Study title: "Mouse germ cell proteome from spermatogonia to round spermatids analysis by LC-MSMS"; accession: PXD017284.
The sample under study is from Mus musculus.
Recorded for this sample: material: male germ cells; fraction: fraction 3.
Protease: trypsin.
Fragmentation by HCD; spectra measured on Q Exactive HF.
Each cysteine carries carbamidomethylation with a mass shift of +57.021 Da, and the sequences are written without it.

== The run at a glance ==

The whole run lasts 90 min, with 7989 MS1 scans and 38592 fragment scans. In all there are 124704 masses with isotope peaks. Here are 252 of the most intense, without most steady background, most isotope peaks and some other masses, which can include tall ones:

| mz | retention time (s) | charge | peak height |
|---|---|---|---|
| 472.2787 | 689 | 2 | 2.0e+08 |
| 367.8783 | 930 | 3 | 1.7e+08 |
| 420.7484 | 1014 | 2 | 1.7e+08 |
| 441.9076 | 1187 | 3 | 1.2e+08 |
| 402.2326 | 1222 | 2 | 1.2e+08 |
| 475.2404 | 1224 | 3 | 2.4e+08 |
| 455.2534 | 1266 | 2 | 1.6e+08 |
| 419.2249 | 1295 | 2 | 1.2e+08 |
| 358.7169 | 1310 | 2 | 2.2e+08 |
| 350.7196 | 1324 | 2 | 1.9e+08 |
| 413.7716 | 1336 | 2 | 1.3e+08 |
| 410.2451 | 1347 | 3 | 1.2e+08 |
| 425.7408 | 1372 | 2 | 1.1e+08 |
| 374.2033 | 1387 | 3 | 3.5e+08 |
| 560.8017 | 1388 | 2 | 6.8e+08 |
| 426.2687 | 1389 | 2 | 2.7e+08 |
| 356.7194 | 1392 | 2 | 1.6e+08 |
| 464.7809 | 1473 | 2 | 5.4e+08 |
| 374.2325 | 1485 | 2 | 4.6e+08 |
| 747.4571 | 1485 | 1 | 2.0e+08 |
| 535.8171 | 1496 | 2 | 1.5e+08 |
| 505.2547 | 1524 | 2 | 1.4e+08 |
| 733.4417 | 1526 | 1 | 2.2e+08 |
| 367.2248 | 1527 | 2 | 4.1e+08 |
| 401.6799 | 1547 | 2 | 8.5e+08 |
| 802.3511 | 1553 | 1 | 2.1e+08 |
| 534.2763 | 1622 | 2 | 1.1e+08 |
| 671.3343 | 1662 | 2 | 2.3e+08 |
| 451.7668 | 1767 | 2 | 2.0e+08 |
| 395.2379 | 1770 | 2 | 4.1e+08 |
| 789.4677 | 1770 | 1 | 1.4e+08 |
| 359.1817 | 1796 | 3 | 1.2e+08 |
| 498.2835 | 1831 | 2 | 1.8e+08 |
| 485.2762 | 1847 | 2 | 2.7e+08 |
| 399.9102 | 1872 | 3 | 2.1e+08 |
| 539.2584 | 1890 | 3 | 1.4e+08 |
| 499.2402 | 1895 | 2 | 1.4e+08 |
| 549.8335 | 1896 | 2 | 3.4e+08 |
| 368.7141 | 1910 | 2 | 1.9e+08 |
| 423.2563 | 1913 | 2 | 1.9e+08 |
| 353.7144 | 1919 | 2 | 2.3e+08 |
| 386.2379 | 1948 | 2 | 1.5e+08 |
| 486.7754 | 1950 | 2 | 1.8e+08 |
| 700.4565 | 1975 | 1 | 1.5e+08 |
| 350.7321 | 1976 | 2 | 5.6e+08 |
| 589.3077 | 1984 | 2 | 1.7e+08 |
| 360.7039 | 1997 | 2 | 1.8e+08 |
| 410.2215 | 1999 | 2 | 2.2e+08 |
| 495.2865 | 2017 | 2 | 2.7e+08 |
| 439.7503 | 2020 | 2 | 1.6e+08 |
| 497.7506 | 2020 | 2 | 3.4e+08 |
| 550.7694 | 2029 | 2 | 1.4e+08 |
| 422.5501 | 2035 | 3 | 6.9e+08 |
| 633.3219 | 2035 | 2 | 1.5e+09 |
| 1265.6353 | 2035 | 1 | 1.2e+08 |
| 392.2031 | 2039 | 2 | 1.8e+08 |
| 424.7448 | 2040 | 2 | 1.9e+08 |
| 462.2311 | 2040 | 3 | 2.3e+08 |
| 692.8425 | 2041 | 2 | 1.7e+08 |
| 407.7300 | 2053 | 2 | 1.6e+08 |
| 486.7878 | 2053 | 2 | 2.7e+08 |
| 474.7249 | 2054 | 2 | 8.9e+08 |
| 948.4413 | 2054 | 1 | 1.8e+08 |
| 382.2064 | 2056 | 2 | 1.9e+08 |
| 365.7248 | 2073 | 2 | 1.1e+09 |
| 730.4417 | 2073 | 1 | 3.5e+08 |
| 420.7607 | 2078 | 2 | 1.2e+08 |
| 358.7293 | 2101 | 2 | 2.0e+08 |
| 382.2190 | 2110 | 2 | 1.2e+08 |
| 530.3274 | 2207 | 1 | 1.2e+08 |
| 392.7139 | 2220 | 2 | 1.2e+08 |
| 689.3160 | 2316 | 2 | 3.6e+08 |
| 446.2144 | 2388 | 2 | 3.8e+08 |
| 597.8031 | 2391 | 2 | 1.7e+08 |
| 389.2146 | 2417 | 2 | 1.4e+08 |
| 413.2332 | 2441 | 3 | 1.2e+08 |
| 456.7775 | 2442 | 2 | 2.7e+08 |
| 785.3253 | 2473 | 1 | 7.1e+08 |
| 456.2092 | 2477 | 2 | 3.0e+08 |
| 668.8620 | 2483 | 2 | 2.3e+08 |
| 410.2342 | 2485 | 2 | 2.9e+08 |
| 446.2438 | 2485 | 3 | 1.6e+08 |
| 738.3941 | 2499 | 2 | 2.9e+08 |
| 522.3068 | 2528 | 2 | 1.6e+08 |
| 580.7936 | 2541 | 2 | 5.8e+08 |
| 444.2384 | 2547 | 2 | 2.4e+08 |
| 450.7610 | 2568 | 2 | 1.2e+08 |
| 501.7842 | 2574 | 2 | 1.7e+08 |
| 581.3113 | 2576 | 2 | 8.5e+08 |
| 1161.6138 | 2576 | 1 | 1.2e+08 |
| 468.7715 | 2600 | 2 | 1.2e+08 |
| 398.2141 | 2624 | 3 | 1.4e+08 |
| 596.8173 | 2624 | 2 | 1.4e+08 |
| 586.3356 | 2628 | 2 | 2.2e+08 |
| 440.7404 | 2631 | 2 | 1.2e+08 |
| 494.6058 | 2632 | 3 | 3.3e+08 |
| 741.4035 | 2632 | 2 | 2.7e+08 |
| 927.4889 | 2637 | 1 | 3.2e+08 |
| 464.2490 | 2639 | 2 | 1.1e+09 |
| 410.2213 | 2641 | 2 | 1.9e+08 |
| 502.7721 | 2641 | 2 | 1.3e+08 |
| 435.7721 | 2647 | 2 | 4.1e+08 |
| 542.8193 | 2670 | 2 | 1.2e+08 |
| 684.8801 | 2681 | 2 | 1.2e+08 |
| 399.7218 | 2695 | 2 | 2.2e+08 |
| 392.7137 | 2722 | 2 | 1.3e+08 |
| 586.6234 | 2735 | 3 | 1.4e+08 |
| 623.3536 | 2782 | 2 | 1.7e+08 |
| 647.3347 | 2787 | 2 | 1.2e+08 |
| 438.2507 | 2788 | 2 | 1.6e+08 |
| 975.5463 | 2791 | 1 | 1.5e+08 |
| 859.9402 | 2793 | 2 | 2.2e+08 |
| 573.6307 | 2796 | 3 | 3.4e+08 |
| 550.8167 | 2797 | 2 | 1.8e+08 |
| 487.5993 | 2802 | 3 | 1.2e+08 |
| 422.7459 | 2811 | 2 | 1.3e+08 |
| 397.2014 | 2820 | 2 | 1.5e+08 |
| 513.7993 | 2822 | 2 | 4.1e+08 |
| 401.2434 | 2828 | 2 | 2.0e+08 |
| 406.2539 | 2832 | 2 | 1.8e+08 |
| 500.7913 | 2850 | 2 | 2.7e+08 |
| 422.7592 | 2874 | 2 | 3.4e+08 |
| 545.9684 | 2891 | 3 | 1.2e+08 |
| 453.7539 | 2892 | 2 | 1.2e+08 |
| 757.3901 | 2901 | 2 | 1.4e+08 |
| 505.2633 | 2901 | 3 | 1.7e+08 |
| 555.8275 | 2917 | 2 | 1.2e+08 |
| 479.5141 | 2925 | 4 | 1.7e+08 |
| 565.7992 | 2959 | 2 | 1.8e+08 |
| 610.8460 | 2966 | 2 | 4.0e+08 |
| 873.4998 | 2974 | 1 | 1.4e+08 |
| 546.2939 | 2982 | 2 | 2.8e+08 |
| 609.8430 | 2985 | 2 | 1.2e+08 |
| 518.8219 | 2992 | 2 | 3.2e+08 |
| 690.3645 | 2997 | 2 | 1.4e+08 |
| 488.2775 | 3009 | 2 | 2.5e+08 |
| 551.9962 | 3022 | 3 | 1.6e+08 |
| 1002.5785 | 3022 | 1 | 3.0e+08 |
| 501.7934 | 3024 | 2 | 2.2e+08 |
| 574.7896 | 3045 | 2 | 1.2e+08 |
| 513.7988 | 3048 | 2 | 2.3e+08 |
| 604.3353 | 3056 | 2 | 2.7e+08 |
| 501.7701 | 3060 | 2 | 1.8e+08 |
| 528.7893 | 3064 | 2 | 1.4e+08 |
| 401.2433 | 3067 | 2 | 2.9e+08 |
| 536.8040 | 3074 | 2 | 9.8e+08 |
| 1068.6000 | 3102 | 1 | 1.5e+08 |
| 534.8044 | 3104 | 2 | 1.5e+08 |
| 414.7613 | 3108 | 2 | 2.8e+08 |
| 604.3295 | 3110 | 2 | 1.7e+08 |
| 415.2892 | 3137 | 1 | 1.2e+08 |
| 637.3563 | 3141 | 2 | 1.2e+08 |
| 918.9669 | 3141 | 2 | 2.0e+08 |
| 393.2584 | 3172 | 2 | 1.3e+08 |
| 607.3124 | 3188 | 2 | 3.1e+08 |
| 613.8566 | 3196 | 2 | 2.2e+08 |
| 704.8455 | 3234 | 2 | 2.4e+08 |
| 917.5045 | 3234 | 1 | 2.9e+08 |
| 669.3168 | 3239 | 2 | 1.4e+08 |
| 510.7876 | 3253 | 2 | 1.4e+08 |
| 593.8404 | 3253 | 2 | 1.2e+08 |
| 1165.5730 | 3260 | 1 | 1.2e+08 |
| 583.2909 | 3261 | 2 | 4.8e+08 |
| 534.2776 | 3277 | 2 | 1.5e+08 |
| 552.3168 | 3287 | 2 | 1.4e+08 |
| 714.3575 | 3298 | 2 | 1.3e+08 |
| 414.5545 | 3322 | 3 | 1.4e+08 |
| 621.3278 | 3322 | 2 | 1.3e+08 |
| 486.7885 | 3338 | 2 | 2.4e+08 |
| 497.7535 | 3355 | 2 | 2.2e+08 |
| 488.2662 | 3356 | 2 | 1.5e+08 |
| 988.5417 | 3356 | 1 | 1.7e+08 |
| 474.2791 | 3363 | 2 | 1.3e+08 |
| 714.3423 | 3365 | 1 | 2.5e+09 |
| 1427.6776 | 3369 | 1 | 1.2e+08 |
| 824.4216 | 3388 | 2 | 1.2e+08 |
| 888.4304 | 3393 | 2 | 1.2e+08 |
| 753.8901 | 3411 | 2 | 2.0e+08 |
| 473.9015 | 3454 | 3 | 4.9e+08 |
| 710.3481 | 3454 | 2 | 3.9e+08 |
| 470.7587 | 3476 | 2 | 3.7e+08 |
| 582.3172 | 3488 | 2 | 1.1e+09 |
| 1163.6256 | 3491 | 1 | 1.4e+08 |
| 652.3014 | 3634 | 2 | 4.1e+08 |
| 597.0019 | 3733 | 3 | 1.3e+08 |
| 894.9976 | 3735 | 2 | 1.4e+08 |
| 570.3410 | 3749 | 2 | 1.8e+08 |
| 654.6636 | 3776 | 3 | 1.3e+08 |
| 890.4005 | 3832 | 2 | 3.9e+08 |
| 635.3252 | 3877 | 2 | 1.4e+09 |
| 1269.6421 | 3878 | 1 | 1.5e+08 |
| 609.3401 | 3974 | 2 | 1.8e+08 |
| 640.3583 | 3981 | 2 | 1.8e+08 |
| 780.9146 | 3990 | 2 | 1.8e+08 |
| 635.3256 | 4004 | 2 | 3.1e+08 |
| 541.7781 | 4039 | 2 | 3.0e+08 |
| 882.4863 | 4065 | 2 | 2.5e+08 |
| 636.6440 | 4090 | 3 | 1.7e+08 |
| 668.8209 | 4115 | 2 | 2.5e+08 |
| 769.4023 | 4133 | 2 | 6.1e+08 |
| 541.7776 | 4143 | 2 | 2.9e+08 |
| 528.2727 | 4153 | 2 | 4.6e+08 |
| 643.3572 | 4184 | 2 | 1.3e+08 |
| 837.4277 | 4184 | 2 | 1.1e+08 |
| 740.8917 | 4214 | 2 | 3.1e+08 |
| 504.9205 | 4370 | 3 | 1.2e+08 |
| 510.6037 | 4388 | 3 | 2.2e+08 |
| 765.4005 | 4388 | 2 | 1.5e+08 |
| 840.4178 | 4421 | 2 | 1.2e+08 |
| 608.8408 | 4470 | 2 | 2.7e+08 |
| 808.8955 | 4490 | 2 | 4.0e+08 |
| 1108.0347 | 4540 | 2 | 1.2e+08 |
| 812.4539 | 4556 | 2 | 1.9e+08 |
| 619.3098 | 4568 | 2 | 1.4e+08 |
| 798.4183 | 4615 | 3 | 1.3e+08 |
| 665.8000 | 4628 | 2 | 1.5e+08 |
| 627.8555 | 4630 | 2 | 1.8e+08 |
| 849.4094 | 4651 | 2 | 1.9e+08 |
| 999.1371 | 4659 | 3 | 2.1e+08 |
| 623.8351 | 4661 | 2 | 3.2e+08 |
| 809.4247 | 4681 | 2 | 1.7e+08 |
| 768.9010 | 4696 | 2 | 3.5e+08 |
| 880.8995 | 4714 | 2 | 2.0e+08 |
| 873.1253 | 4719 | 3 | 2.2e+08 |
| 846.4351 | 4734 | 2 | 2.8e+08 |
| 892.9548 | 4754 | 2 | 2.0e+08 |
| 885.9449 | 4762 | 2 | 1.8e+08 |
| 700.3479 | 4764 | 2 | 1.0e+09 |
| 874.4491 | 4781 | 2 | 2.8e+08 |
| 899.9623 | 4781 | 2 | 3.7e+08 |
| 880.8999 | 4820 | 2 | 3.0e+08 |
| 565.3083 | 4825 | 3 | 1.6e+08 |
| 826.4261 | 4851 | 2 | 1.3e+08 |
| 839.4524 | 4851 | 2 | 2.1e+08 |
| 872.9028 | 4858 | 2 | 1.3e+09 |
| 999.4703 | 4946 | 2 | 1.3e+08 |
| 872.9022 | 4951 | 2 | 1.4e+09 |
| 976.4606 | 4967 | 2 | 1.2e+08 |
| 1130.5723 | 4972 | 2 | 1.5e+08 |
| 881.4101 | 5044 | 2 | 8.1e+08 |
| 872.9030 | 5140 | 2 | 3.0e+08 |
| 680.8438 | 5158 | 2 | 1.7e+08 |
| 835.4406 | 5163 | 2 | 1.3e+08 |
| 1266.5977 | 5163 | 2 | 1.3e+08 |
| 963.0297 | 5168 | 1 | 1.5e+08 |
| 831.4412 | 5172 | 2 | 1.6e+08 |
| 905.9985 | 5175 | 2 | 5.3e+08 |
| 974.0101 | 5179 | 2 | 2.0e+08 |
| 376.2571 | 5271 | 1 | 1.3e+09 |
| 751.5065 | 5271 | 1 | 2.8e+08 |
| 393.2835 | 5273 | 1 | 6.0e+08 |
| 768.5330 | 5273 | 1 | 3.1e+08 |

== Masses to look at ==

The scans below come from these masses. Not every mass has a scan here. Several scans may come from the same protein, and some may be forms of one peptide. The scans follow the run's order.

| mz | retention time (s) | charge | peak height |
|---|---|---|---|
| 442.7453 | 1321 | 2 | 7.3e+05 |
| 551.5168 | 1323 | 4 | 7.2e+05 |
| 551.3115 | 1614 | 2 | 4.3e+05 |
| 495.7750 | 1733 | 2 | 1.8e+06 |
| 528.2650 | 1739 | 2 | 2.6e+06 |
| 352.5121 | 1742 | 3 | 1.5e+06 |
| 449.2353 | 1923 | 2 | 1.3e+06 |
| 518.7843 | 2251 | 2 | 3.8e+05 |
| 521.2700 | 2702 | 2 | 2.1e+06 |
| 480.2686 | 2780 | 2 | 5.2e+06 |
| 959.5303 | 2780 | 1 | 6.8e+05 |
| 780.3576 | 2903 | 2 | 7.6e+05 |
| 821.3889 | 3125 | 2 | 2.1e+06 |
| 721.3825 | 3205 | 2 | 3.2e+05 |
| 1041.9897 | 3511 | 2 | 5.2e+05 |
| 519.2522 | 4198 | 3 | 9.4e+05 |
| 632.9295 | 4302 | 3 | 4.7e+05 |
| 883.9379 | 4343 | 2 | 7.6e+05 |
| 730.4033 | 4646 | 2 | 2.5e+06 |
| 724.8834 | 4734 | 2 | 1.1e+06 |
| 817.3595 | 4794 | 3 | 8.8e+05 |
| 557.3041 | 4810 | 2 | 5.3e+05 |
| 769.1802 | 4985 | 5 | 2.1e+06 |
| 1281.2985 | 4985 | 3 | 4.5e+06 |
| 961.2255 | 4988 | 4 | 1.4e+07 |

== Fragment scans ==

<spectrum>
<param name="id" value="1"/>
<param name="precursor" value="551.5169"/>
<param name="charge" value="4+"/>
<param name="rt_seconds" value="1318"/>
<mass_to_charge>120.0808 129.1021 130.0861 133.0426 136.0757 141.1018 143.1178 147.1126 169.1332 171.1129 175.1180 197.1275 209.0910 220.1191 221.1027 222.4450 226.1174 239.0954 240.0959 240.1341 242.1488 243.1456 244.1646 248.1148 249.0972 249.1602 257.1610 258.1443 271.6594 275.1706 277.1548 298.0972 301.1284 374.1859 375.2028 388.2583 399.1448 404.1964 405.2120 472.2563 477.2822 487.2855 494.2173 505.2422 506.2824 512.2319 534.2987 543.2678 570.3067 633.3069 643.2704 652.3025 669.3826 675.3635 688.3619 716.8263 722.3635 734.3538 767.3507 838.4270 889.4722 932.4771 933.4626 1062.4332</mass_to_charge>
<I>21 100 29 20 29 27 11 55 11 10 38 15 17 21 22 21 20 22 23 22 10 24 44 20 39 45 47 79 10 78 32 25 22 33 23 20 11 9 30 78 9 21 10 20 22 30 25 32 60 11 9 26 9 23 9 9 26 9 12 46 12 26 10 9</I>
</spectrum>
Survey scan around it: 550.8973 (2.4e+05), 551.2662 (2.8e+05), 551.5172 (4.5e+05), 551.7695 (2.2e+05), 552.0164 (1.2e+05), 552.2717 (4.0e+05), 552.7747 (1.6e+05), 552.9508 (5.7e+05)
Interpretation: NKMPVVTEGSQNHGHNPPMK as its M+1 isotope
Assignment confidence: 0.90
Next best: n/a
Source protein: Histone-lysine N-methyltransferase SETDB1 (Setdb1, O88974)
Ions assigned:
129.10 → y1-H2O
130.09 → y1-NH3
147.11 → y1
226.12 → b2-NH3
243.15 → b2
374.19 → b3
375.20 → y3
472.26 → y4
570.31 → b5
652.30 → y12^2+
669.38 → b6
716.83 → y13^2+
767.35 → y14^2+

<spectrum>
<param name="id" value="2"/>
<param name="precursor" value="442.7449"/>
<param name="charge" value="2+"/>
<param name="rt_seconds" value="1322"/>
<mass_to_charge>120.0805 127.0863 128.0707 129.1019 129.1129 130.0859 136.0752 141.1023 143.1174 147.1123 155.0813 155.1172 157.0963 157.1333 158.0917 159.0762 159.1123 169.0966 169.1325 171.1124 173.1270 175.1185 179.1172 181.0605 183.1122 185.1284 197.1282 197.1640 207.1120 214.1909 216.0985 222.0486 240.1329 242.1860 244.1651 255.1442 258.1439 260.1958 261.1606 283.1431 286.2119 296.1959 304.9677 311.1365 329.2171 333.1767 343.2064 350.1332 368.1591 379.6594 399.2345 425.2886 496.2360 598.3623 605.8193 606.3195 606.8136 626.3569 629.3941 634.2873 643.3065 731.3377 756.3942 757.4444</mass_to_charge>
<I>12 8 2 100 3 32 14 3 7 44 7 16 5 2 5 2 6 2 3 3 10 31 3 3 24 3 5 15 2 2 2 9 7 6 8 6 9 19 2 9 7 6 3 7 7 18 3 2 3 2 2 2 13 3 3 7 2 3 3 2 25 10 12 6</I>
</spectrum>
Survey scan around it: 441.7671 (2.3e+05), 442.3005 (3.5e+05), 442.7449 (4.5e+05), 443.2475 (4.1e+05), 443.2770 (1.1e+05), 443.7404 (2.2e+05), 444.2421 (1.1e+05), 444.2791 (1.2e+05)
Interpretation: KIFYGEK
Assignment confidence: 0.99
Next best: n/a
Source protein: Membrane-associated guanylate kinase, WW and PDZ domain-containing protein 3 (Magi3, Q9EQJ9)
Ions assigned:
120.08 → immonium F
129.10 → y1-H2O
130.09 → y1-NH3
136.08 → immonium Y
147.11 → y1
214.19 → a2
242.19 → b2
258.14 → y2-H2O
333.18 → y3
350.13 → internal YGE
368.16 → internal FYG
496.24 → y4
643.31 → y5
756.39 → y6

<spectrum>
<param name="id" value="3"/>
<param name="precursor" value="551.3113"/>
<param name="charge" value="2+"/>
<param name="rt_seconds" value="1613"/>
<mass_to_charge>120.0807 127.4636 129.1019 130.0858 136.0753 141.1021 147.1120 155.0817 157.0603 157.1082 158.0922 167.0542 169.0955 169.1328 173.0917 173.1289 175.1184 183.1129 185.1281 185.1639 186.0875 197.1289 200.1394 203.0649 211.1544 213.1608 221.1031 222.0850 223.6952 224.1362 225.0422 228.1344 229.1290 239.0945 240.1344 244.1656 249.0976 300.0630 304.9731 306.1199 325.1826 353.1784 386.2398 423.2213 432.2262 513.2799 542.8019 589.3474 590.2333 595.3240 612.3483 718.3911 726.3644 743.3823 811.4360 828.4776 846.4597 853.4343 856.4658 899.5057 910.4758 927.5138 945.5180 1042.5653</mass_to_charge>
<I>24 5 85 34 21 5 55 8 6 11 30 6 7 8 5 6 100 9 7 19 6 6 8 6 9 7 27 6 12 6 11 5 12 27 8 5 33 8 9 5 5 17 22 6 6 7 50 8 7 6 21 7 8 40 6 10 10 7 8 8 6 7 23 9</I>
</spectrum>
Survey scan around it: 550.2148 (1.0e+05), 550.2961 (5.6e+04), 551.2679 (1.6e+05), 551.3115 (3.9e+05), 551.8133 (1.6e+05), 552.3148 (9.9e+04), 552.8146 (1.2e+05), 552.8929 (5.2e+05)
Interpretation: RVQEVMIAR
Assignment confidence: 0.99
Next best: n/a
Source protein: Treslin (Ticrr, Q8BQ33)
Ions assigned:
157.11 → y1-H2O
158.09 → y1-NH3
175.12 → y1
229.13 → y2-NH3
513.28 → b4
542.80 → precursor-NH3^2+
589.35 → y5
595.32 → b5-NH3
612.35 → b5
718.39 → y6
726.36 → b6-NH3
743.38 → b6
828.48 → a7
846.46 → y7
856.47 → b7
910.48 → b8-NH3
927.51 → b8
945.52 → y8

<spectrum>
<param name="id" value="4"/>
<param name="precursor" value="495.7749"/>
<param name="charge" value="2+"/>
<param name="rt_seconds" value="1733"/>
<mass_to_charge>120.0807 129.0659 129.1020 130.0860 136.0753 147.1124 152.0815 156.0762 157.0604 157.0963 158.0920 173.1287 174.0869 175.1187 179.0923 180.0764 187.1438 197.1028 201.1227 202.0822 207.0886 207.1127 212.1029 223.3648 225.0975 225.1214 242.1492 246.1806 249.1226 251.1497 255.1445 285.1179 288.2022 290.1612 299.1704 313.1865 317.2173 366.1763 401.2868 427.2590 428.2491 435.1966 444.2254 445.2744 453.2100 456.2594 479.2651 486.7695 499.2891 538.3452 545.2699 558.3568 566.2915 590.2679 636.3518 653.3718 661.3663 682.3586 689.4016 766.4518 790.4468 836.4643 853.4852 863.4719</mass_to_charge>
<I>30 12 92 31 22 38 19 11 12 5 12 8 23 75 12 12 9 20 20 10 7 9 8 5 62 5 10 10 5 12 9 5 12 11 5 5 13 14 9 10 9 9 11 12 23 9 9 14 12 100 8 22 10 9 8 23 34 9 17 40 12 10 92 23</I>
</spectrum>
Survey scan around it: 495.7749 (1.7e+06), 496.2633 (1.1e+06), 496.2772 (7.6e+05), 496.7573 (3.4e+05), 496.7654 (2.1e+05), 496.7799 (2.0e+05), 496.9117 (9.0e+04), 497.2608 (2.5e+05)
Interpretation: HSLDHLLR
Assignment confidence: 0.99
Next best: n/a
Source protein: Exosome complex component 10 (Exosc10, P56960)
Ions assigned:
158.09 → y1-NH3
173.13 → internal SL-CO
175.12 → y1
197.10 → a2
201.12 → internal SL
207.09 → b2-H2O
225.10 → b2
251.15 → internal HL
288.20 → y2
366.18 → internal LDH
401.29 → y3
435.20 → b4-H2O
453.21 → b4
486.77 → precursor-H2O^2+
538.35 → y4
590.27 → b5
636.35 → y5-NH3
653.37 → y5
766.45 → y6
836.46 → y7-NH3
853.49 → y7
Likely also present: NSTMIQAVK, 2+, precursor 496.26. Ions: y1 147.11, b2 202.08, y2 246.18, y3 317.22, y4 445.27, y5 558.36, y6 689.40, y7 790.45

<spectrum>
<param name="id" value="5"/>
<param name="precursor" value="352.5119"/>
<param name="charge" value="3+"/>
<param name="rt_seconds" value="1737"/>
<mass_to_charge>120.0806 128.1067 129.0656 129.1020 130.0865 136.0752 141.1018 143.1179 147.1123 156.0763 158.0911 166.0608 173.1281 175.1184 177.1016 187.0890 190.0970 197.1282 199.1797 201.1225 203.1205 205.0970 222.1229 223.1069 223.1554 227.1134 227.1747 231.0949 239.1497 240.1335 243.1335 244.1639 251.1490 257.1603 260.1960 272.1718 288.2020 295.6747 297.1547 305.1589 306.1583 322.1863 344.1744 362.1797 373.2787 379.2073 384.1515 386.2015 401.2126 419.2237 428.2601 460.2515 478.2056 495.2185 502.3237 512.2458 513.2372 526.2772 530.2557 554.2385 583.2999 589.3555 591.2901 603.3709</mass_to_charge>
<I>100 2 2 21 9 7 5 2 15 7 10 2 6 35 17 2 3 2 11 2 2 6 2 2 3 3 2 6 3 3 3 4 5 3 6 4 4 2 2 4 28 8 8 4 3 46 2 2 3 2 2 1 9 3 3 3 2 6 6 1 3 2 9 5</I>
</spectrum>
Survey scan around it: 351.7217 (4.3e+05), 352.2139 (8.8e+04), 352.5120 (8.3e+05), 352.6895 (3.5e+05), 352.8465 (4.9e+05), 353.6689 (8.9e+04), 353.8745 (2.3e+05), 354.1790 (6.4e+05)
Interpretation: KQESGFGFR
Assignment confidence: 0.99
Next best: n/a
Source protein: Membrane-associated guanylate kinase, WW and PDZ domain-containing protein 3 (Magi3, Q9EQJ9)
Ions assigned:
120.08 → b2-H2O^2+
158.09 → y1-NH3
175.12 → y1
177.10 → internal GF-CO
205.10 → internal GF
239.15 → b2-H2O
240.13 → b2-NH3
257.16 → b2
305.16 → y2-NH3
322.19 → y2
362.18 → y3-NH3
379.21 → y3
386.20 → b3
512.25 → b5-H2O
526.28 → y4
530.26 → b5
583.30 → y5

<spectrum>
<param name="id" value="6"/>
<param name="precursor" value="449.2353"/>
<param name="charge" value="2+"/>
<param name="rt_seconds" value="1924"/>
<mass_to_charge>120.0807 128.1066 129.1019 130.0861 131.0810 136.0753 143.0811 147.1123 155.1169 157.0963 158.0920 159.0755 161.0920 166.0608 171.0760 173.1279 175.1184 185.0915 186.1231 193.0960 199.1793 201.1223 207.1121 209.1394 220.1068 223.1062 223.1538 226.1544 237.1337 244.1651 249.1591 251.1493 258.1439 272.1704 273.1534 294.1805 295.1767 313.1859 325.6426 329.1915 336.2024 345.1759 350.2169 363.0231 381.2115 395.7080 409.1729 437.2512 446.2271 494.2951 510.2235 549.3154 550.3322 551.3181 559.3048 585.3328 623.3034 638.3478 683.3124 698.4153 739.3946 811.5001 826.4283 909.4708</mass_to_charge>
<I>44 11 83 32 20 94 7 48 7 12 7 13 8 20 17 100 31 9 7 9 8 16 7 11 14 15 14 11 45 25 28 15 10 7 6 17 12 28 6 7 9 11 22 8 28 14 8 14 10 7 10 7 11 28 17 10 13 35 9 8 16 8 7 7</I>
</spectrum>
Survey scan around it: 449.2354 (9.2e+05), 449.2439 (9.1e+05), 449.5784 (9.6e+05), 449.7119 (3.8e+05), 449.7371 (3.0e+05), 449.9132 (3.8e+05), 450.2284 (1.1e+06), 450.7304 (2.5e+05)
Interpretation: ASTSGLSFK
Assignment confidence: 0.99
Next best: n/a
Source protein: Histone-lysine N-methyltransferase SETDB1 (Setdb1, O88974)
Ions assigned:
120.08 → immonium F
129.10 → y1-H2O
130.09 → y1-NH3
131.08 → a2
147.11 → y1
159.08 → b2
258.14 → internal SGL
294.18 → y2
345.18 → internal SGLS
381.21 → y3
494.30 → y4
551.32 → y5
638.35 → y6
739.39 → y7
826.43 → y8

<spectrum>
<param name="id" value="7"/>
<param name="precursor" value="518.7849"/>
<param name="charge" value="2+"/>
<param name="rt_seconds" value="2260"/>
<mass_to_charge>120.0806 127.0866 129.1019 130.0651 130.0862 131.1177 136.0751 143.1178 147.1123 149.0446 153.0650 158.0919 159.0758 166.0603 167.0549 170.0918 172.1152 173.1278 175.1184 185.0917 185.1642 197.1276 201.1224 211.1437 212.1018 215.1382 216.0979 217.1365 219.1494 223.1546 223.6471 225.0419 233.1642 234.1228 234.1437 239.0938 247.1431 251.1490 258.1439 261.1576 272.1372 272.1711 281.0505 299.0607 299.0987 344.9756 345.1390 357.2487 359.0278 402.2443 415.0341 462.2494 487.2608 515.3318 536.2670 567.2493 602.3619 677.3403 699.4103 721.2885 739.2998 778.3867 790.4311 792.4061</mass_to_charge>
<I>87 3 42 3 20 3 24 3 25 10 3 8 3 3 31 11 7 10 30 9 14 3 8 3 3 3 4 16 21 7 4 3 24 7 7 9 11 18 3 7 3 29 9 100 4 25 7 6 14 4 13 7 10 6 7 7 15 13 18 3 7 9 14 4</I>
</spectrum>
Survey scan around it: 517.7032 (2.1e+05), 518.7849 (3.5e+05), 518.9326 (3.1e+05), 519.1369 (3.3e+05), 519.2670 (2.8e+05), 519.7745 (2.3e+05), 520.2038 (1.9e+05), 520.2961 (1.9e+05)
Interpretation: VFLSQEVSK
Assignment confidence: 0.99
Next best: n/a
Source protein: Sperm-associated antigen 5 (Spag5, Q7TME2)
Ions assigned:
120.08 → immonium F
129.10 → y1-H2O
130.09 → y1-NH3
147.11 → y1
219.15 → a2
234.14 → y2
247.14 → b2
345.14 → internal SQE
462.25 → y4
677.34 → y6
790.43 → y7

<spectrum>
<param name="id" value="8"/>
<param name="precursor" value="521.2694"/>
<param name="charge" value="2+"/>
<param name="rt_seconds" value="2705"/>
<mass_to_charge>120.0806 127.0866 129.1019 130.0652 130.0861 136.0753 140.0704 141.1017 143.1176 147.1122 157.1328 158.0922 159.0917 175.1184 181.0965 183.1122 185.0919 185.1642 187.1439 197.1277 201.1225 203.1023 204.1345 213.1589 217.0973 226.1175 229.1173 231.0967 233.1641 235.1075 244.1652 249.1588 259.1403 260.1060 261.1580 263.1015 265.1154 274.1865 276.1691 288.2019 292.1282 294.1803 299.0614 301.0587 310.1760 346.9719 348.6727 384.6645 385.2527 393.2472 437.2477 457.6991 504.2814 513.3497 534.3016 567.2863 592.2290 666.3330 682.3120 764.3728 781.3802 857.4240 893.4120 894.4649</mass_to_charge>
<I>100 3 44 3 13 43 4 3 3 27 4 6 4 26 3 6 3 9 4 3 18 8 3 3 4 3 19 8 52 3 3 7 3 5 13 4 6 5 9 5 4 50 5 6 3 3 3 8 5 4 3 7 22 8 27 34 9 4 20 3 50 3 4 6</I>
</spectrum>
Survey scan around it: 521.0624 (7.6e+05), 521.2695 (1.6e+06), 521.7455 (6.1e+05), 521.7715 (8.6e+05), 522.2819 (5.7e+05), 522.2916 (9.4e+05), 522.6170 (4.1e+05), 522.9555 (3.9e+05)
Interpretation: FIVDYQTR
Assignment confidence: 0.99
Next best: n/a
Source protein: TBC1 domain family member 31 (Tbc1d31, Q6NXY1)
Ions assigned:
120.08 → immonium F
136.08 → immonium Y
158.09 → y1-NH3
175.12 → y1
185.16 → internal IV-CO
213.16 → internal IV
233.16 → a2
259.14 → y2-NH3
261.16 → b2
276.17 → y2
292.13 → internal YQ
567.29 → y4
682.31 → y5
781.38 → y6
894.46 → y7

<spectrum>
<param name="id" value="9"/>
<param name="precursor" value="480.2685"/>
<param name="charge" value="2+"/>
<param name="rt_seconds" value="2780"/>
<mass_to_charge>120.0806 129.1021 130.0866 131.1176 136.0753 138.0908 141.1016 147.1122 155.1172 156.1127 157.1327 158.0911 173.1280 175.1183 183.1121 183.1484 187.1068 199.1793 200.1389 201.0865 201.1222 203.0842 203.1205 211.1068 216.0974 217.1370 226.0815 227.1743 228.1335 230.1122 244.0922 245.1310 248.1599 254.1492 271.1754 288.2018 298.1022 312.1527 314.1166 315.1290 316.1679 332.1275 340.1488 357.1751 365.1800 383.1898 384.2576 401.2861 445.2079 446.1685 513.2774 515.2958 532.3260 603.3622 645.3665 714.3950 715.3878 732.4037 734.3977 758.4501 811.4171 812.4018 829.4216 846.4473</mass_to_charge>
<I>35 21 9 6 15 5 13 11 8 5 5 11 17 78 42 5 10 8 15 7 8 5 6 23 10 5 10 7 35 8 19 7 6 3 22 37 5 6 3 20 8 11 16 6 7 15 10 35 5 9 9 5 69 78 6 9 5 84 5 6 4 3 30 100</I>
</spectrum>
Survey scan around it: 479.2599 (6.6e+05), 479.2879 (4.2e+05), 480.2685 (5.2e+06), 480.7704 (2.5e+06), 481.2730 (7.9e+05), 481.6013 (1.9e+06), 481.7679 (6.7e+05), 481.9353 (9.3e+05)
Interpretation: INEAMLIR
Assignment confidence: 0.99
Next best: n/a
Source protein: Non-SMC condensin I complex, subunit G (Ncapg, E9PWG6)
Ions assigned:
158.09 → y1-NH3
175.12 → y1
199.18 → internal LI-CO
200.14 → a2
201.09 → internal EA
203.08 → internal AM
211.11 → b2-NH3
216.10 → internal NE-CO
217.14 → internal ML-CO
226.08 → internal NE-H2O
227.17 → internal LI
228.13 → b2
244.09 → internal NE
245.13 → internal ML
271.18 → y2-NH3
288.20 → y2
314.12 → internal EAM-H2O
315.13 → internal NEA
316.17 → internal AML
332.13 → internal EAM
340.15 → b3-NH3
357.18 → b3
384.26 → y3-NH3
401.29 → y3
445.21 → internal EAML
446.17 → internal NEAM
515.30 → y4-NH3
532.33 → y4
603.36 → y5
714.40 → y6-H2O
732.40 → y6
829.42 → y7-NH3
846.45 → y7

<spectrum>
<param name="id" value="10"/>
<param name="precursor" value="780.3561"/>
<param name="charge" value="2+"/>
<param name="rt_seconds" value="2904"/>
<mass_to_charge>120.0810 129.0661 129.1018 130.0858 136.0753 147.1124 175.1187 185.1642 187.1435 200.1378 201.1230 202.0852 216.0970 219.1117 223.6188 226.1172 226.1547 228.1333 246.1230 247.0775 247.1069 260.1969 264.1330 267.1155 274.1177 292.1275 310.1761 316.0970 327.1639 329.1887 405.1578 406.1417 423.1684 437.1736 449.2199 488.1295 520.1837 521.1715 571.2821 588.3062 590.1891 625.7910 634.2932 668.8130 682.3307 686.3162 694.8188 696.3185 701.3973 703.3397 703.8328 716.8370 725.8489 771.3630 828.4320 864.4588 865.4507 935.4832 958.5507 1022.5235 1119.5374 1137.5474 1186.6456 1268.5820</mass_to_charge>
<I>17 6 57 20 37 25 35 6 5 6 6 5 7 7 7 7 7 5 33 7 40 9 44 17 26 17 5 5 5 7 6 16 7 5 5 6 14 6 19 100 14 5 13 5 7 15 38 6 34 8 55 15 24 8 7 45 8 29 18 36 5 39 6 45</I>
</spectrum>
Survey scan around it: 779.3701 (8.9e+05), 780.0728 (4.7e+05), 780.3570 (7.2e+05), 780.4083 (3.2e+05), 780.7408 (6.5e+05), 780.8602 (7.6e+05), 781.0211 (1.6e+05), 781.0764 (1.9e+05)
Interpretation: QYMDSAYLPQTSR
Assignment confidence: 0.99
Next best: n/a
Source protein: TBC1 domain family member 31 (Tbc1d31, Q6NXY1)
Ions assigned:
136.08 → immonium Y
175.12 → y1
226.12 → internal PQ
264.13 → a2
274.12 → b2-H2O
292.13 → b2
327.16 → internal PQT
405.16 → b3-H2O
406.14 → b3-NH3
423.17 → b3
520.18 → b4-H2O
521.17 → b4-NH3
571.28 → y5-NH3
588.31 → y5
625.79 → y11-H2O^2+
701.40 → y6
771.36 → precursor-H2O^2+
864.46 → y7
935.48 → y8
1022.52 → y9
1119.54 → y10-H2O
1137.55 → y10
1268.58 → y11

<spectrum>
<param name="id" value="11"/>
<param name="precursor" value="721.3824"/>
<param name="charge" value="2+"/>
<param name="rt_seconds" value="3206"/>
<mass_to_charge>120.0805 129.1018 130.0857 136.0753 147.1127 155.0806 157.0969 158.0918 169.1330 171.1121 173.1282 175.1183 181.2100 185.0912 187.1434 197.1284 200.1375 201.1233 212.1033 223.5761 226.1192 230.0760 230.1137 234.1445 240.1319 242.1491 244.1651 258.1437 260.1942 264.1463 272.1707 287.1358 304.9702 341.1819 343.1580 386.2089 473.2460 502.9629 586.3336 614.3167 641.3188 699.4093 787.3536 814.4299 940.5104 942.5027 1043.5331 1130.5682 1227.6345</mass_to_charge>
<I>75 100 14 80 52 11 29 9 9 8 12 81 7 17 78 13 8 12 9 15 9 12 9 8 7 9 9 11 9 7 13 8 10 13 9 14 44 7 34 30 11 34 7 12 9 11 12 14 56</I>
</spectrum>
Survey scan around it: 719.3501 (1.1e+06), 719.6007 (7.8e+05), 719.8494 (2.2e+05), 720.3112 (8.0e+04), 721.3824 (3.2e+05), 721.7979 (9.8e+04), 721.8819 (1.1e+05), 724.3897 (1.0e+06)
Interpretation: TIPSTQDLLSPNR
Assignment confidence: 0.99
Next best: n/a
Source protein: Ras association domain-containing protein 7 (Rassf7, Q9DD19)
Ions assigned:
157.10 → internal PS-CO
158.09 → y1-NH3
173.13 → internal LS-CO
175.12 → y1
185.09 → internal PS
187.14 → a2
197.13 → b2-H2O
201.12 → internal LS
212.10 → internal PN
230.11 → internal TQ
386.21 → y3
473.25 → y4
586.33 → y5
614.32 → y11^2+
699.41 → y6
814.43 → y7
942.50 → y8
1043.53 → y9
1130.57 → y10
1227.63 → y11

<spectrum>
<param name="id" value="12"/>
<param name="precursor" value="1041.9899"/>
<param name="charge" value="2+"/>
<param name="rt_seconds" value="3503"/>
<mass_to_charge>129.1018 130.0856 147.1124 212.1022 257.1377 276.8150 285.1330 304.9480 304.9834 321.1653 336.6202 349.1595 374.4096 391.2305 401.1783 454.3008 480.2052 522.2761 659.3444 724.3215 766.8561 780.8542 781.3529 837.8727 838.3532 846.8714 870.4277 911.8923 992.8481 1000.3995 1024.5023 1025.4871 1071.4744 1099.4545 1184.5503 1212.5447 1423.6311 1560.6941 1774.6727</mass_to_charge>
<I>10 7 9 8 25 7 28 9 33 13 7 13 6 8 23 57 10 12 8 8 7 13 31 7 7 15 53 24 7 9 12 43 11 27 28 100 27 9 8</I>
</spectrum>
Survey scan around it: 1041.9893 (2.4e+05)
Interpretation: REDESYGYVLPNHMMLK as its M+1 isotope
Assignment confidence: 0.99
Next best: n/a
Source protein: Exosome complex component 10 (Exosc10, P56960)
Ions assigned:
129.10 → y1-H2O
130.09 → y1-NH3
147.11 → y1
212.10 → internal PN
349.16 → internal PNH
391.23 → y3
401.18 → b3
522.28 → y4
659.34 → y5
724.32 → internal PNHMML
780.85 → b13^2+
781.35 → b13^2+ iso1
837.87 → b14-NH3^2+
870.43 → y7
911.89 → b15^2+
1000.40 → b8
1071.47 → a9
1099.45 → b9
1184.55 → a10
1212.54 → b10
1423.63 → b12
1560.69 → b13

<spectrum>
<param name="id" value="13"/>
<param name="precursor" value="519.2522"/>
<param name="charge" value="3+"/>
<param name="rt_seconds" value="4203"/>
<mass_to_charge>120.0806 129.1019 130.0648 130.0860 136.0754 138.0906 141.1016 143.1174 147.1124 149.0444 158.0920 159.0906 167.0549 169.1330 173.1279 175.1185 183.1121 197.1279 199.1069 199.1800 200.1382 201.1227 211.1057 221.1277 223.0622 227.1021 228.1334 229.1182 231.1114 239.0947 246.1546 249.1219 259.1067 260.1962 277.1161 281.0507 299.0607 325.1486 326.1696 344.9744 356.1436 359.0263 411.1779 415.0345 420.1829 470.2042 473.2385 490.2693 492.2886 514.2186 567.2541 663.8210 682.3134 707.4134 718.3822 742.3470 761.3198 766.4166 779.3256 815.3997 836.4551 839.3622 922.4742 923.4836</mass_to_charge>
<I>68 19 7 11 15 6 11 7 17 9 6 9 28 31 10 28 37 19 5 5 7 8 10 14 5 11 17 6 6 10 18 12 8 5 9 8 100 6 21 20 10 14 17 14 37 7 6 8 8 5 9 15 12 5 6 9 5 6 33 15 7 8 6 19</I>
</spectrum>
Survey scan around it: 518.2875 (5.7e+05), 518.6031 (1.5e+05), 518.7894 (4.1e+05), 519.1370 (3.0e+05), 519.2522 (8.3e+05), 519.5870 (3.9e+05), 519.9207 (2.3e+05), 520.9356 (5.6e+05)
Interpretation: INPVEFNPEFVAR with an aluminium ion in place of three protons (+23.958 Da); the site is not settled
Assignment confidence: 0.40
Next best: something unlisted (0.60)
Source protein: Multifunctional methyltransferase subunit TRM112-like protein (Trmt112, Q9DCG9), if the peptide is right
Ions assigned:
120.08 → immonium F
158.09 → y1-NH3
175.12 → y1
200.14 → a2
211.11 → b2-NH3
228.13 → b2
246.15 → y2
326.17 → internal PVE
420.18 → y7-NH3^2+
473.24 → internal PVEF
492.29 → y4
742.35 → y6
839.36 → y7-NH3

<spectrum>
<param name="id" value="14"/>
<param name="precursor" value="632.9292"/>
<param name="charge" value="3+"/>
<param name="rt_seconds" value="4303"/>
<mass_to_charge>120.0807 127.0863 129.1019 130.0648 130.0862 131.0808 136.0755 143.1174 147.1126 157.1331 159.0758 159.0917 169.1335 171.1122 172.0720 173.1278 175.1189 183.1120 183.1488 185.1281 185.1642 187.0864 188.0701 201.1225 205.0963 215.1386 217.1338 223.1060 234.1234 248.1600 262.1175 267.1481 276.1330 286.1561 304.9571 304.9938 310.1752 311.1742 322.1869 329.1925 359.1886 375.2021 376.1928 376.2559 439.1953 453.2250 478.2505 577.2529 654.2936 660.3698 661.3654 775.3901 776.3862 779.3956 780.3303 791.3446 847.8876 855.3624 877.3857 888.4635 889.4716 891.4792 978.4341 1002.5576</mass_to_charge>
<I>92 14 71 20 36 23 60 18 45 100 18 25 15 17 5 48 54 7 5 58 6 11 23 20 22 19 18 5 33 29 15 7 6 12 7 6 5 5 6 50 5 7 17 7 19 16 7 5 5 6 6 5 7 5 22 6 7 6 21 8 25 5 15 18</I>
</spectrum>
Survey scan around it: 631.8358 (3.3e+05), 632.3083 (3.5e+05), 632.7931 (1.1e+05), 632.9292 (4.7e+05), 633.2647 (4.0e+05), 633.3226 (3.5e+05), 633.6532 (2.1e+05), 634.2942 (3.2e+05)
Interpretation: unassigned

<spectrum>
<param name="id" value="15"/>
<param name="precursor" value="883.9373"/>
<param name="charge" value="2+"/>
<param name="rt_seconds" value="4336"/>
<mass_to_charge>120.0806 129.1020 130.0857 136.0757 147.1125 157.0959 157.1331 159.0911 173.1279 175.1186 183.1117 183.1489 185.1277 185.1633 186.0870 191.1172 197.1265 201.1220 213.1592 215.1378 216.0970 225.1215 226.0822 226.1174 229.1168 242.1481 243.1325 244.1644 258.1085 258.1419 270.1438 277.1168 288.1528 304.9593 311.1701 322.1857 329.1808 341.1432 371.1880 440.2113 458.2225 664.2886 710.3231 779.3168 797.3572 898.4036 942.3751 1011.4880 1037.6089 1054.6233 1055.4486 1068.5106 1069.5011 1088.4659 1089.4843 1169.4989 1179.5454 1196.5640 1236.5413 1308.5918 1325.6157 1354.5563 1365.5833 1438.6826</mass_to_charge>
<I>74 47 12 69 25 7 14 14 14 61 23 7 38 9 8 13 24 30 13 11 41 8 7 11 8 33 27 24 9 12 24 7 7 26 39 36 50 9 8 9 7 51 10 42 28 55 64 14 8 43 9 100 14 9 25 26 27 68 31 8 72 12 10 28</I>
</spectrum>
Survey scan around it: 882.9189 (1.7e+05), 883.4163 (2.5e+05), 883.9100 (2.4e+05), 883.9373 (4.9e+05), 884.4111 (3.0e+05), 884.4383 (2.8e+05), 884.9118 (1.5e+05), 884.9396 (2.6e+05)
Interpretation: ISQLEQGLTSMQEFR
Assignment confidence: 0.99
Next best: n/a
Source protein: Sperm-associated antigen 5 (Spag5, Q7TME2)
Ions assigned:
120.08 → immonium F
173.13 → a2
175.12 → y1
183.11 → b2-H2O
186.09 → internal QG
197.13 → internal LT-H2O
201.12 → b2
215.14 → internal LT
216.10 → internal SQ
225.12 → internal LE-H2O
242.15 → internal QL
243.13 → internal LE
258.11 → internal EQ
277.12 → internal EF
311.17 → b3-H2O
322.19 → y2
329.18 → b3
371.19 → internal QLE
458.22 → internal SQLE
710.32 → y5
797.36 → y6
898.40 → y7
1011.49 → y8
1068.51 → y9
1179.55 → y10-NH3
1196.56 → y10
1308.59 → y11-NH3
1325.62 → y11
1438.68 → y12

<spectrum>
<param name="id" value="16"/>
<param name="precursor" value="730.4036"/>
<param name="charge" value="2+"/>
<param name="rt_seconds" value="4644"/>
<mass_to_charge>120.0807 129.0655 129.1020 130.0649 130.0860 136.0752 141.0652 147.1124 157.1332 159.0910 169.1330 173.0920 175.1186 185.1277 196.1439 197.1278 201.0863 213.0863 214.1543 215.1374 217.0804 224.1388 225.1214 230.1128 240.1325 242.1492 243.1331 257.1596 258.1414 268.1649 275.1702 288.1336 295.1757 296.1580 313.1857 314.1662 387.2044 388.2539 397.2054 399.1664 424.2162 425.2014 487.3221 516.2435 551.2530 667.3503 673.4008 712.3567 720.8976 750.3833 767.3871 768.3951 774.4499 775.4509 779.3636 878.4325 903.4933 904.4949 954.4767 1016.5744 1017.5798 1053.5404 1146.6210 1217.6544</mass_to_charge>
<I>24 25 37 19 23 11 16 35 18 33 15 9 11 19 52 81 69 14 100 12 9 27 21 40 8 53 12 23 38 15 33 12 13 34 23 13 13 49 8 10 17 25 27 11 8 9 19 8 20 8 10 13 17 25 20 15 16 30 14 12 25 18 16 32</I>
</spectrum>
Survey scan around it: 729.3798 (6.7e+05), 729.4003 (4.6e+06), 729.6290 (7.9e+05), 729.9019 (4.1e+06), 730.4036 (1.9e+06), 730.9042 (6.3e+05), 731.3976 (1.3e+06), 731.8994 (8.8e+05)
Interpretation: QLAELETWVLQK as its M+2 isotope
Assignment confidence: 0.99
Next best: n/a
Source protein: Histone-lysine N-methyltransferase SETDB1 (Setdb1, O88974)
Ions assigned:
129.10 → y1-H2O
130.09 → y1-NH3
147.11 → y1
157.13 → internal LA-CO
159.09 → immonium W
173.09 → internal AE-CO
185.13 → internal LA
201.09 → internal AE
214.15 → a2
215.14 → internal EL-CO
224.14 → b2-H2O
225.12 → b2-NH3
242.15 → b2
243.13 → internal EL
257.16 → y2-H2O
258.14 → y2-NH3
275.17 → y2
288.13 → internal TW
295.18 → b3-H2O
296.16 → b3-NH3
313.19 → b3
387.20 → internal TWV
388.25 → y3
424.22 → b4-H2O
425.20 → b4-NH3
487.32 → y4
516.24 → internal ETWV
673.40 → y5
767.39 → b7-H2O
768.40 → b7-H2O iso1
774.45 → y6
775.45 → y6 iso1
903.49 → y7
904.49 → y7 iso1
1016.57 → y8
1017.58 → y8 iso1

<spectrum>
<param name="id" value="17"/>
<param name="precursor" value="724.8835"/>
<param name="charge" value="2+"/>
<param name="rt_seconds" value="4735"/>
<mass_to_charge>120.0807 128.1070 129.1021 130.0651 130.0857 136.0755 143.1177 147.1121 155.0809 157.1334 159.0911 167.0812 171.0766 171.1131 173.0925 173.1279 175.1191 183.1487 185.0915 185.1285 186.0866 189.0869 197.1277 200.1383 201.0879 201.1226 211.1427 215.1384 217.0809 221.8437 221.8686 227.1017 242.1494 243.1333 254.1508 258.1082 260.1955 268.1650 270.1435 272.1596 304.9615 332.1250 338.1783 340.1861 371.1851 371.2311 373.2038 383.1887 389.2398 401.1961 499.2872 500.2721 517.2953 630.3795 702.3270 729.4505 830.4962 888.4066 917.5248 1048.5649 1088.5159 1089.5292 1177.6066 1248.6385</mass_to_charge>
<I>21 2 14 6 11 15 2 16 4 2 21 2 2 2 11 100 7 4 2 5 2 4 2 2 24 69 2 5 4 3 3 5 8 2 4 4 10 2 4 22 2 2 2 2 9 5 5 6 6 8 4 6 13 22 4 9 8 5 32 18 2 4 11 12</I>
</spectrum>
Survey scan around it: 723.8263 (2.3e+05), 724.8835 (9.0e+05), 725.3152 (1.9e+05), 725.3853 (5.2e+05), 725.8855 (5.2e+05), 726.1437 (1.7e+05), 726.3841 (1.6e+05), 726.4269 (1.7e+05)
Interpretation: SLAEMSTVLQELK
Assignment confidence: 0.99
Next best: n/a
Source protein: Sperm-associated antigen 5 (Spag5, Q7TME2)
Ions assigned:
129.10 → y1-H2O
130.09 → y1-NH3
147.11 → y1
157.13 → internal LA-CO
171.08 → internal ST-H2O
173.09 → internal AE-CO
173.13 → a2
185.13 → internal LA
189.09 → internal ST
201.09 → internal AE
201.12 → b2
215.14 → internal EL-CO
242.15 → internal LQ
243.13 → internal EL
254.15 → b3-H2O
258.11 → internal QE
260.20 → y2
272.16 → b3
332.13 → internal AEM
371.23 → y3-H2O
383.19 → b4-H2O
389.24 → y3
499.29 → y4-H2O
500.27 → y4-NH3
517.30 → y4
630.38 → y5
729.45 → y6
830.50 → y7
917.52 → y8
1048.56 → y9
1177.61 → y10
1248.64 → y11

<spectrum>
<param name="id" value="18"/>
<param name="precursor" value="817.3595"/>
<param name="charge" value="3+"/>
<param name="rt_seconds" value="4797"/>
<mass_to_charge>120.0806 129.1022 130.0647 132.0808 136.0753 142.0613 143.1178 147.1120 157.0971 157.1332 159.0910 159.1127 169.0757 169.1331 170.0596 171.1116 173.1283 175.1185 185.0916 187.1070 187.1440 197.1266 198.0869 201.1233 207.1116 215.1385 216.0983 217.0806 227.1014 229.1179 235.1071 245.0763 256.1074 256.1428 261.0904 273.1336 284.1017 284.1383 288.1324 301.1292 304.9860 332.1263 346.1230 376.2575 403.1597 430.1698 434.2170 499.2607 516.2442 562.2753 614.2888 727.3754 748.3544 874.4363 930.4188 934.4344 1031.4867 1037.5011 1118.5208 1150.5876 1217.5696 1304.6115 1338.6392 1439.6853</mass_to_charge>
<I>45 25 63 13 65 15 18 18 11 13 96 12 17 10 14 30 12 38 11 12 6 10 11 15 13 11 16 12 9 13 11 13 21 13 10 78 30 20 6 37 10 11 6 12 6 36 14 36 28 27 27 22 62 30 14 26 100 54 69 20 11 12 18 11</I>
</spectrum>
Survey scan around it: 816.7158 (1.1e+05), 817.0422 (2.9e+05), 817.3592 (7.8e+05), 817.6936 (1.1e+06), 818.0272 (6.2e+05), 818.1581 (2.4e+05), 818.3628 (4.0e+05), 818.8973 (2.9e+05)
Interpretation: NWEMAYTDTGMIYFIDHNTK
Assignment confidence: 0.99
Next best: n/a
Source protein: Membrane-associated guanylate kinase, WW and PDZ domain-containing protein 3 (Magi3, Q9EQJ9)
Ions assigned:
120.08 → immonium F
129.10 → y1-H2O
136.08 → immonium Y
147.11 → y1
159.09 → immonium W
273.13 → a2
284.10 → b2-NH3
301.13 → b2
332.13 → internal EMA
430.17 → b3
499.26 → y4
614.29 → y5
727.38 → y6
874.44 → y7
1037.50 → y8
1150.59 → y9
1338.64 → y11
1439.69 → y12
Likely also present: VAIDETWDSQSVSPWWQQMR, 3+, precursor 817.04. Ions: b2 171.11, y1 175.12, y3 434.22, y4 562.28, y5 748.35, b8 930.42, y6 934.43, y7 1031.49, y8 1118.52, y10 1304.61

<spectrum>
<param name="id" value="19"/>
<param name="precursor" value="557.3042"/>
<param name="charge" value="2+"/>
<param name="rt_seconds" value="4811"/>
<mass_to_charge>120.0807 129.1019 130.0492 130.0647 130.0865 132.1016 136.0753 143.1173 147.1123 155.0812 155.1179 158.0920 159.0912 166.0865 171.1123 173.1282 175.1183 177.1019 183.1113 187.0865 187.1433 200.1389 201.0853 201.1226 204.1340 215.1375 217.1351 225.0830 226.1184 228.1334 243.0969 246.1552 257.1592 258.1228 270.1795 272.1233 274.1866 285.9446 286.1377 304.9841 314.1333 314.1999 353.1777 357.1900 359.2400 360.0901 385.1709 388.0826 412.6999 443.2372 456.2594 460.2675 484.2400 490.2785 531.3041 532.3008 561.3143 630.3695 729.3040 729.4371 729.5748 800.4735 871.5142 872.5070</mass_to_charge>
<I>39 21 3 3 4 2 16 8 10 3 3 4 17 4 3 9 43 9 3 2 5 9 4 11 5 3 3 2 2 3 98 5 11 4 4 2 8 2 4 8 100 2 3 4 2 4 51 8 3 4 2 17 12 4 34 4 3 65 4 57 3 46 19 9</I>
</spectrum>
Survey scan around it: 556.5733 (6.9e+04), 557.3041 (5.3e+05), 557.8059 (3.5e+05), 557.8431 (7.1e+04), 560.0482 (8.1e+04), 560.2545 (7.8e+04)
Interpretation: [Acetyl]-AEAAVVAWVR
Assignment confidence: 0.99
Next best: n/a
Source protein: Splicing regulator SDE2 (Sde2, Q8K1J5)
Ions assigned:
143.12 → internal AV-CO
158.09 → y1-NH3
159.09 → immonium W
171.11 → internal AV
175.12 → y1
201.09 → internal EA
225.08 → b2-H2O
243.10 → b2
257.16 → y2-NH3
258.12 → internal AW
270.18 → internal AVV
272.12 → internal EAA
274.19 → y2
286.14 → a3
314.13 → b3
357.19 → internal VAW
385.17 → b4
443.24 → y3-NH3
456.26 → internal VVAW
460.27 → y3
484.24 → b5
531.30 → y4
630.37 → y5
729.44 → y6
800.47 → y7
871.51 → y8

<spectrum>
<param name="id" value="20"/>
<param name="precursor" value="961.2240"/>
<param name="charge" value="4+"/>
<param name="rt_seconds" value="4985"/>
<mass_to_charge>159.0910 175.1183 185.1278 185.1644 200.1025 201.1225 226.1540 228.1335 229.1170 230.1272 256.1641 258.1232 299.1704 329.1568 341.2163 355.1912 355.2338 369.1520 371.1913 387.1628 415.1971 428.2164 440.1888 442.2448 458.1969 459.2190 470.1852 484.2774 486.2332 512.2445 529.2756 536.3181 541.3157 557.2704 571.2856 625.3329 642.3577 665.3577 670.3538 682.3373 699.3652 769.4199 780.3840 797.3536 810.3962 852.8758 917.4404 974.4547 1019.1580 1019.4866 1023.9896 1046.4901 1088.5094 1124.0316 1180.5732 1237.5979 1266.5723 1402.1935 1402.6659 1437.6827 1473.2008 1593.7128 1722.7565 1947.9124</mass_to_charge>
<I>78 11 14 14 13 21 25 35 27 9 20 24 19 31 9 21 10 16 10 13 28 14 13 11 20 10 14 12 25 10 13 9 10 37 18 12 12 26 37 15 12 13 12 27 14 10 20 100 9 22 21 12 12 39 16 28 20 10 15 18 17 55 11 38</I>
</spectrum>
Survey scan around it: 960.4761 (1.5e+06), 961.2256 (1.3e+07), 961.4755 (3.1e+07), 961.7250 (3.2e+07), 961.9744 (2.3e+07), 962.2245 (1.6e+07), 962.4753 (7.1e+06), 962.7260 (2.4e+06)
Interpretation: VEWAALVQAADTLNLAEVPKEPTEGYEHDETFLR
Assignment confidence: 0.99
Next best: n/a
Source protein: Multifunctional methyltransferase subunit TRM112-like protein (Trmt112, Q9DCG9)
Ions assigned:
159.09 → immonium W
175.12 → y1
185.13 → internal AL
200.10 → internal QA
201.12 → a2
226.15 → internal PK
228.13 → internal VQ
229.12 → b2
230.13 → internal WA-CO
256.16 → internal AAL
258.12 → internal WA
299.17 → internal VQA
329.16 → internal WAA
341.22 → internal LVQ
355.23 → internal AALV
369.15 → internal EWA-H2O
387.16 → internal EWA
415.20 → b3
442.24 → internal WAAL
459.22 → y7^2+
486.23 → b4
529.28 → a5
536.32 → y4
557.27 → b5
642.36 → a6
665.36 → y5
670.35 → b6
682.34 → internal PKEPTE
769.42 → b7
780.38 → y6
797.35 → y13^2+
852.88 → y14-H2O^2+
917.44 → y7
974.45 → y16^2+
1023.99 → y17^2+
1046.49 → y8
1088.51 → y18^2+
1124.03 → y19^2+
1180.57 → y20^2+
1237.60 → y21^2+
1266.57 → y10
1437.68 → y25^2+
1473.20 → y26^2+
1593.71 → y13
1722.76 → y14
1947.91 → y16

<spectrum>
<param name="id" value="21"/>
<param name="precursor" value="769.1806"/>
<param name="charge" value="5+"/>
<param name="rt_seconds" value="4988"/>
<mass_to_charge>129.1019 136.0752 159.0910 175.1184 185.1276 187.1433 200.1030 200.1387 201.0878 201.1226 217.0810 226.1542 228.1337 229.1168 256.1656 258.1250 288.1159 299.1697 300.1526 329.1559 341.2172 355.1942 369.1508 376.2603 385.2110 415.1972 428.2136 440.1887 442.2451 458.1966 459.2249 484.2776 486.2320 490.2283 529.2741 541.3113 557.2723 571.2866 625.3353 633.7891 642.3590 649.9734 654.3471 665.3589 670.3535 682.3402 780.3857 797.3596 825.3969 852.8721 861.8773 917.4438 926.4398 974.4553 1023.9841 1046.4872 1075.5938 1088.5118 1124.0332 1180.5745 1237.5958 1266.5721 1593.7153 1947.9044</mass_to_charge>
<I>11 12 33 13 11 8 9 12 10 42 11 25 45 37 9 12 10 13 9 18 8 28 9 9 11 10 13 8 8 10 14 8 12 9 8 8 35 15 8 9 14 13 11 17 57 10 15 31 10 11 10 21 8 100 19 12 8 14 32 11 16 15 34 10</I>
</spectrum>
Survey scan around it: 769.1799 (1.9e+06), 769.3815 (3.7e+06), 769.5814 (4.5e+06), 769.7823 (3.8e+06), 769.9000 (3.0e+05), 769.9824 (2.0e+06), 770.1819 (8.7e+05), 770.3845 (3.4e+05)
Same neutral mass as scan 20, in a different charge state and at about the same time. Recurring here: that scan's y13^2+, y16, y16^2+, y17^2+, y18^2+, y19^2+, y20^2+ and y21^2+.
Interpretation: VEWAALVQAADTLNLAEVPKEPTEGYEHDETFLR
Assignment confidence: 0.99
Next best: n/a
Source protein: Multifunctional methyltransferase subunit TRM112-like protein (Trmt112, Q9DCG9)
Ions assigned:
136.08 → immonium Y
159.09 → immonium W
175.12 → y1
185.13 → internal AL
200.10 → internal QA
200.14 → internal VQ-CO
201.09 → internal AE
201.12 → a2
217.08 → internal DT
226.15 → internal PK
228.13 → internal VQ
229.12 → b2
256.17 → internal AAL
258.13 → internal WA
288.12 → internal ADT
299.17 → internal VQA
300.15 → internal AEV
341.22 → internal LVQ
355.19 → internal PKE
415.20 → b3
428.21 → internal NLAE
442.25 → internal WAAL
459.22 → y7^2+
486.23 → b4
529.27 → a5
557.27 → b5
633.79 → y10^2+
642.36 → a6
649.97 → y16^3+
665.36 → y5
670.35 → b6
682.34 → internal PKEPTE
780.39 → y6
797.36 → y13^2+
825.40 → y21^3+
852.87 → y14-H2O^2+
861.88 → y14^2+
917.44 → y7
974.46 → y16^2+
1023.98 → y17^2+
1046.49 → y8
1088.51 → y18^2+
1124.03 → y19^2+
1180.57 → y20^2+
1237.60 → y21^2+
1266.57 → y10
1593.72 → y13
1947.90 → y16

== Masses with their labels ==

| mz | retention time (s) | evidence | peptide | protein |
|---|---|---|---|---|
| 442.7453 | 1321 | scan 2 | KIFYGEK | Magi3 |
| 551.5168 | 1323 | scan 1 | NKMPVVTEGSQNHGHNPPMK as its M+1 isotope | Setdb1 |
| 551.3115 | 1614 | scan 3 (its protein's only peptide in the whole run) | RVQEVMIAR | Ticrr (rests on one peptide) |
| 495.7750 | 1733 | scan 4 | HSLDHLLR | Exosc10 |
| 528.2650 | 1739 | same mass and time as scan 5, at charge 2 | KQESGFGFR | Magi3 |
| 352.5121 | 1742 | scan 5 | KQESGFGFR | Magi3 |
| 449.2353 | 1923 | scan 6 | ASTSGLSFK | Setdb1 |
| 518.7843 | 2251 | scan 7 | VFLSQEVSK | Spag5 |
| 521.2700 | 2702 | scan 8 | FIVDYQTR | Tbc1d31 |
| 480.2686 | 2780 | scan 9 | INEAMLIR | Ncapg |
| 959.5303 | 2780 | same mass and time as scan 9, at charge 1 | INEAMLIR | Ncapg |
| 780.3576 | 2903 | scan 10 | QYMDSAYLPQTSR | Tbc1d31 |
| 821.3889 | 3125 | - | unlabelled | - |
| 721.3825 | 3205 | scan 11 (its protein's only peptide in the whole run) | TIPSTQDLLSPNR | Rassf7 (rests on one peptide) |
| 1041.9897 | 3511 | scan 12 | REDESYGYVLPNHMMLK as its M+1 isotope | Exosc10 |
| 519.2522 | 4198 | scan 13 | INPVEFNPEFVAR and an aluminium ion in place of three protons (+23.958 Da), position not fixed by the fragments (only a guess) | Trmt112, if the peptide is right |
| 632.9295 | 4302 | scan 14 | unlabelled | - |
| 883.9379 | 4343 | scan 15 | ISQLEQGLTSMQEFR | Spag5 |
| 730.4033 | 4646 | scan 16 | QLAELETWVLQK as its M+2 isotope | Setdb1 |
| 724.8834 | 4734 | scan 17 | SLAEMSTVLQELK | Spag5 |
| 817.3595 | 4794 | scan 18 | NWEMAYTDTGMIYFIDHNTK | Magi3 |
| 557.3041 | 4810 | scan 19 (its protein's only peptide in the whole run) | [Acetyl]-AEAAVVAWVR | Sde2 (rests on one peptide) |
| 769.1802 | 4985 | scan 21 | VEWAALVQAADTLNLAEVPKEPTEGYEHDETFLR | Trmt112 |
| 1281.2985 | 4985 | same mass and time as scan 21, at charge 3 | VEWAALVQAADTLNLAEVPKEPTEGYEHDETFLR | Trmt112 |
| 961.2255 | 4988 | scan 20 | VEWAALVQAADTLNLAEVPKEPTEGYEHDETFLR | Trmt112 |

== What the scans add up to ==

- Scans 1, 6 and 16: 3 peptides of Histone-lysine N-methyltransferase SETDB1 (Setdb1, O88974). These scans cover residues 60-71, 1041-1049 and 1066-1085 of its 1307 residues.
- Scans 2, 5 and 18: 3 peptides of Membrane-associated guanylate kinase, WW and PDZ domain-containing protein 3 (Magi3, Q9EQJ9). These scans cover residues 301-320, 734-742 and 812-818 of its 1476 residues.
- Scans 4 and 12: 2 peptides of Exosome complex component 10 (Exosc10, P56960). These scans cover residues 401-408 and 523-539 of its 887 residues.
- Scans 7, 15 and 17: 3 peptides of Sperm-associated antigen 5 (Spag5, Q7TME2). These scans cover residues 567-581, 941-953 and 1085-1093 of its 1165 residues.
- Scans 8 and 10: 2 peptides of TBC1 domain family member 31 (Tbc1d31, Q6NXY1). These scans cover residues 683-690 and 928-940 of its 996 residues.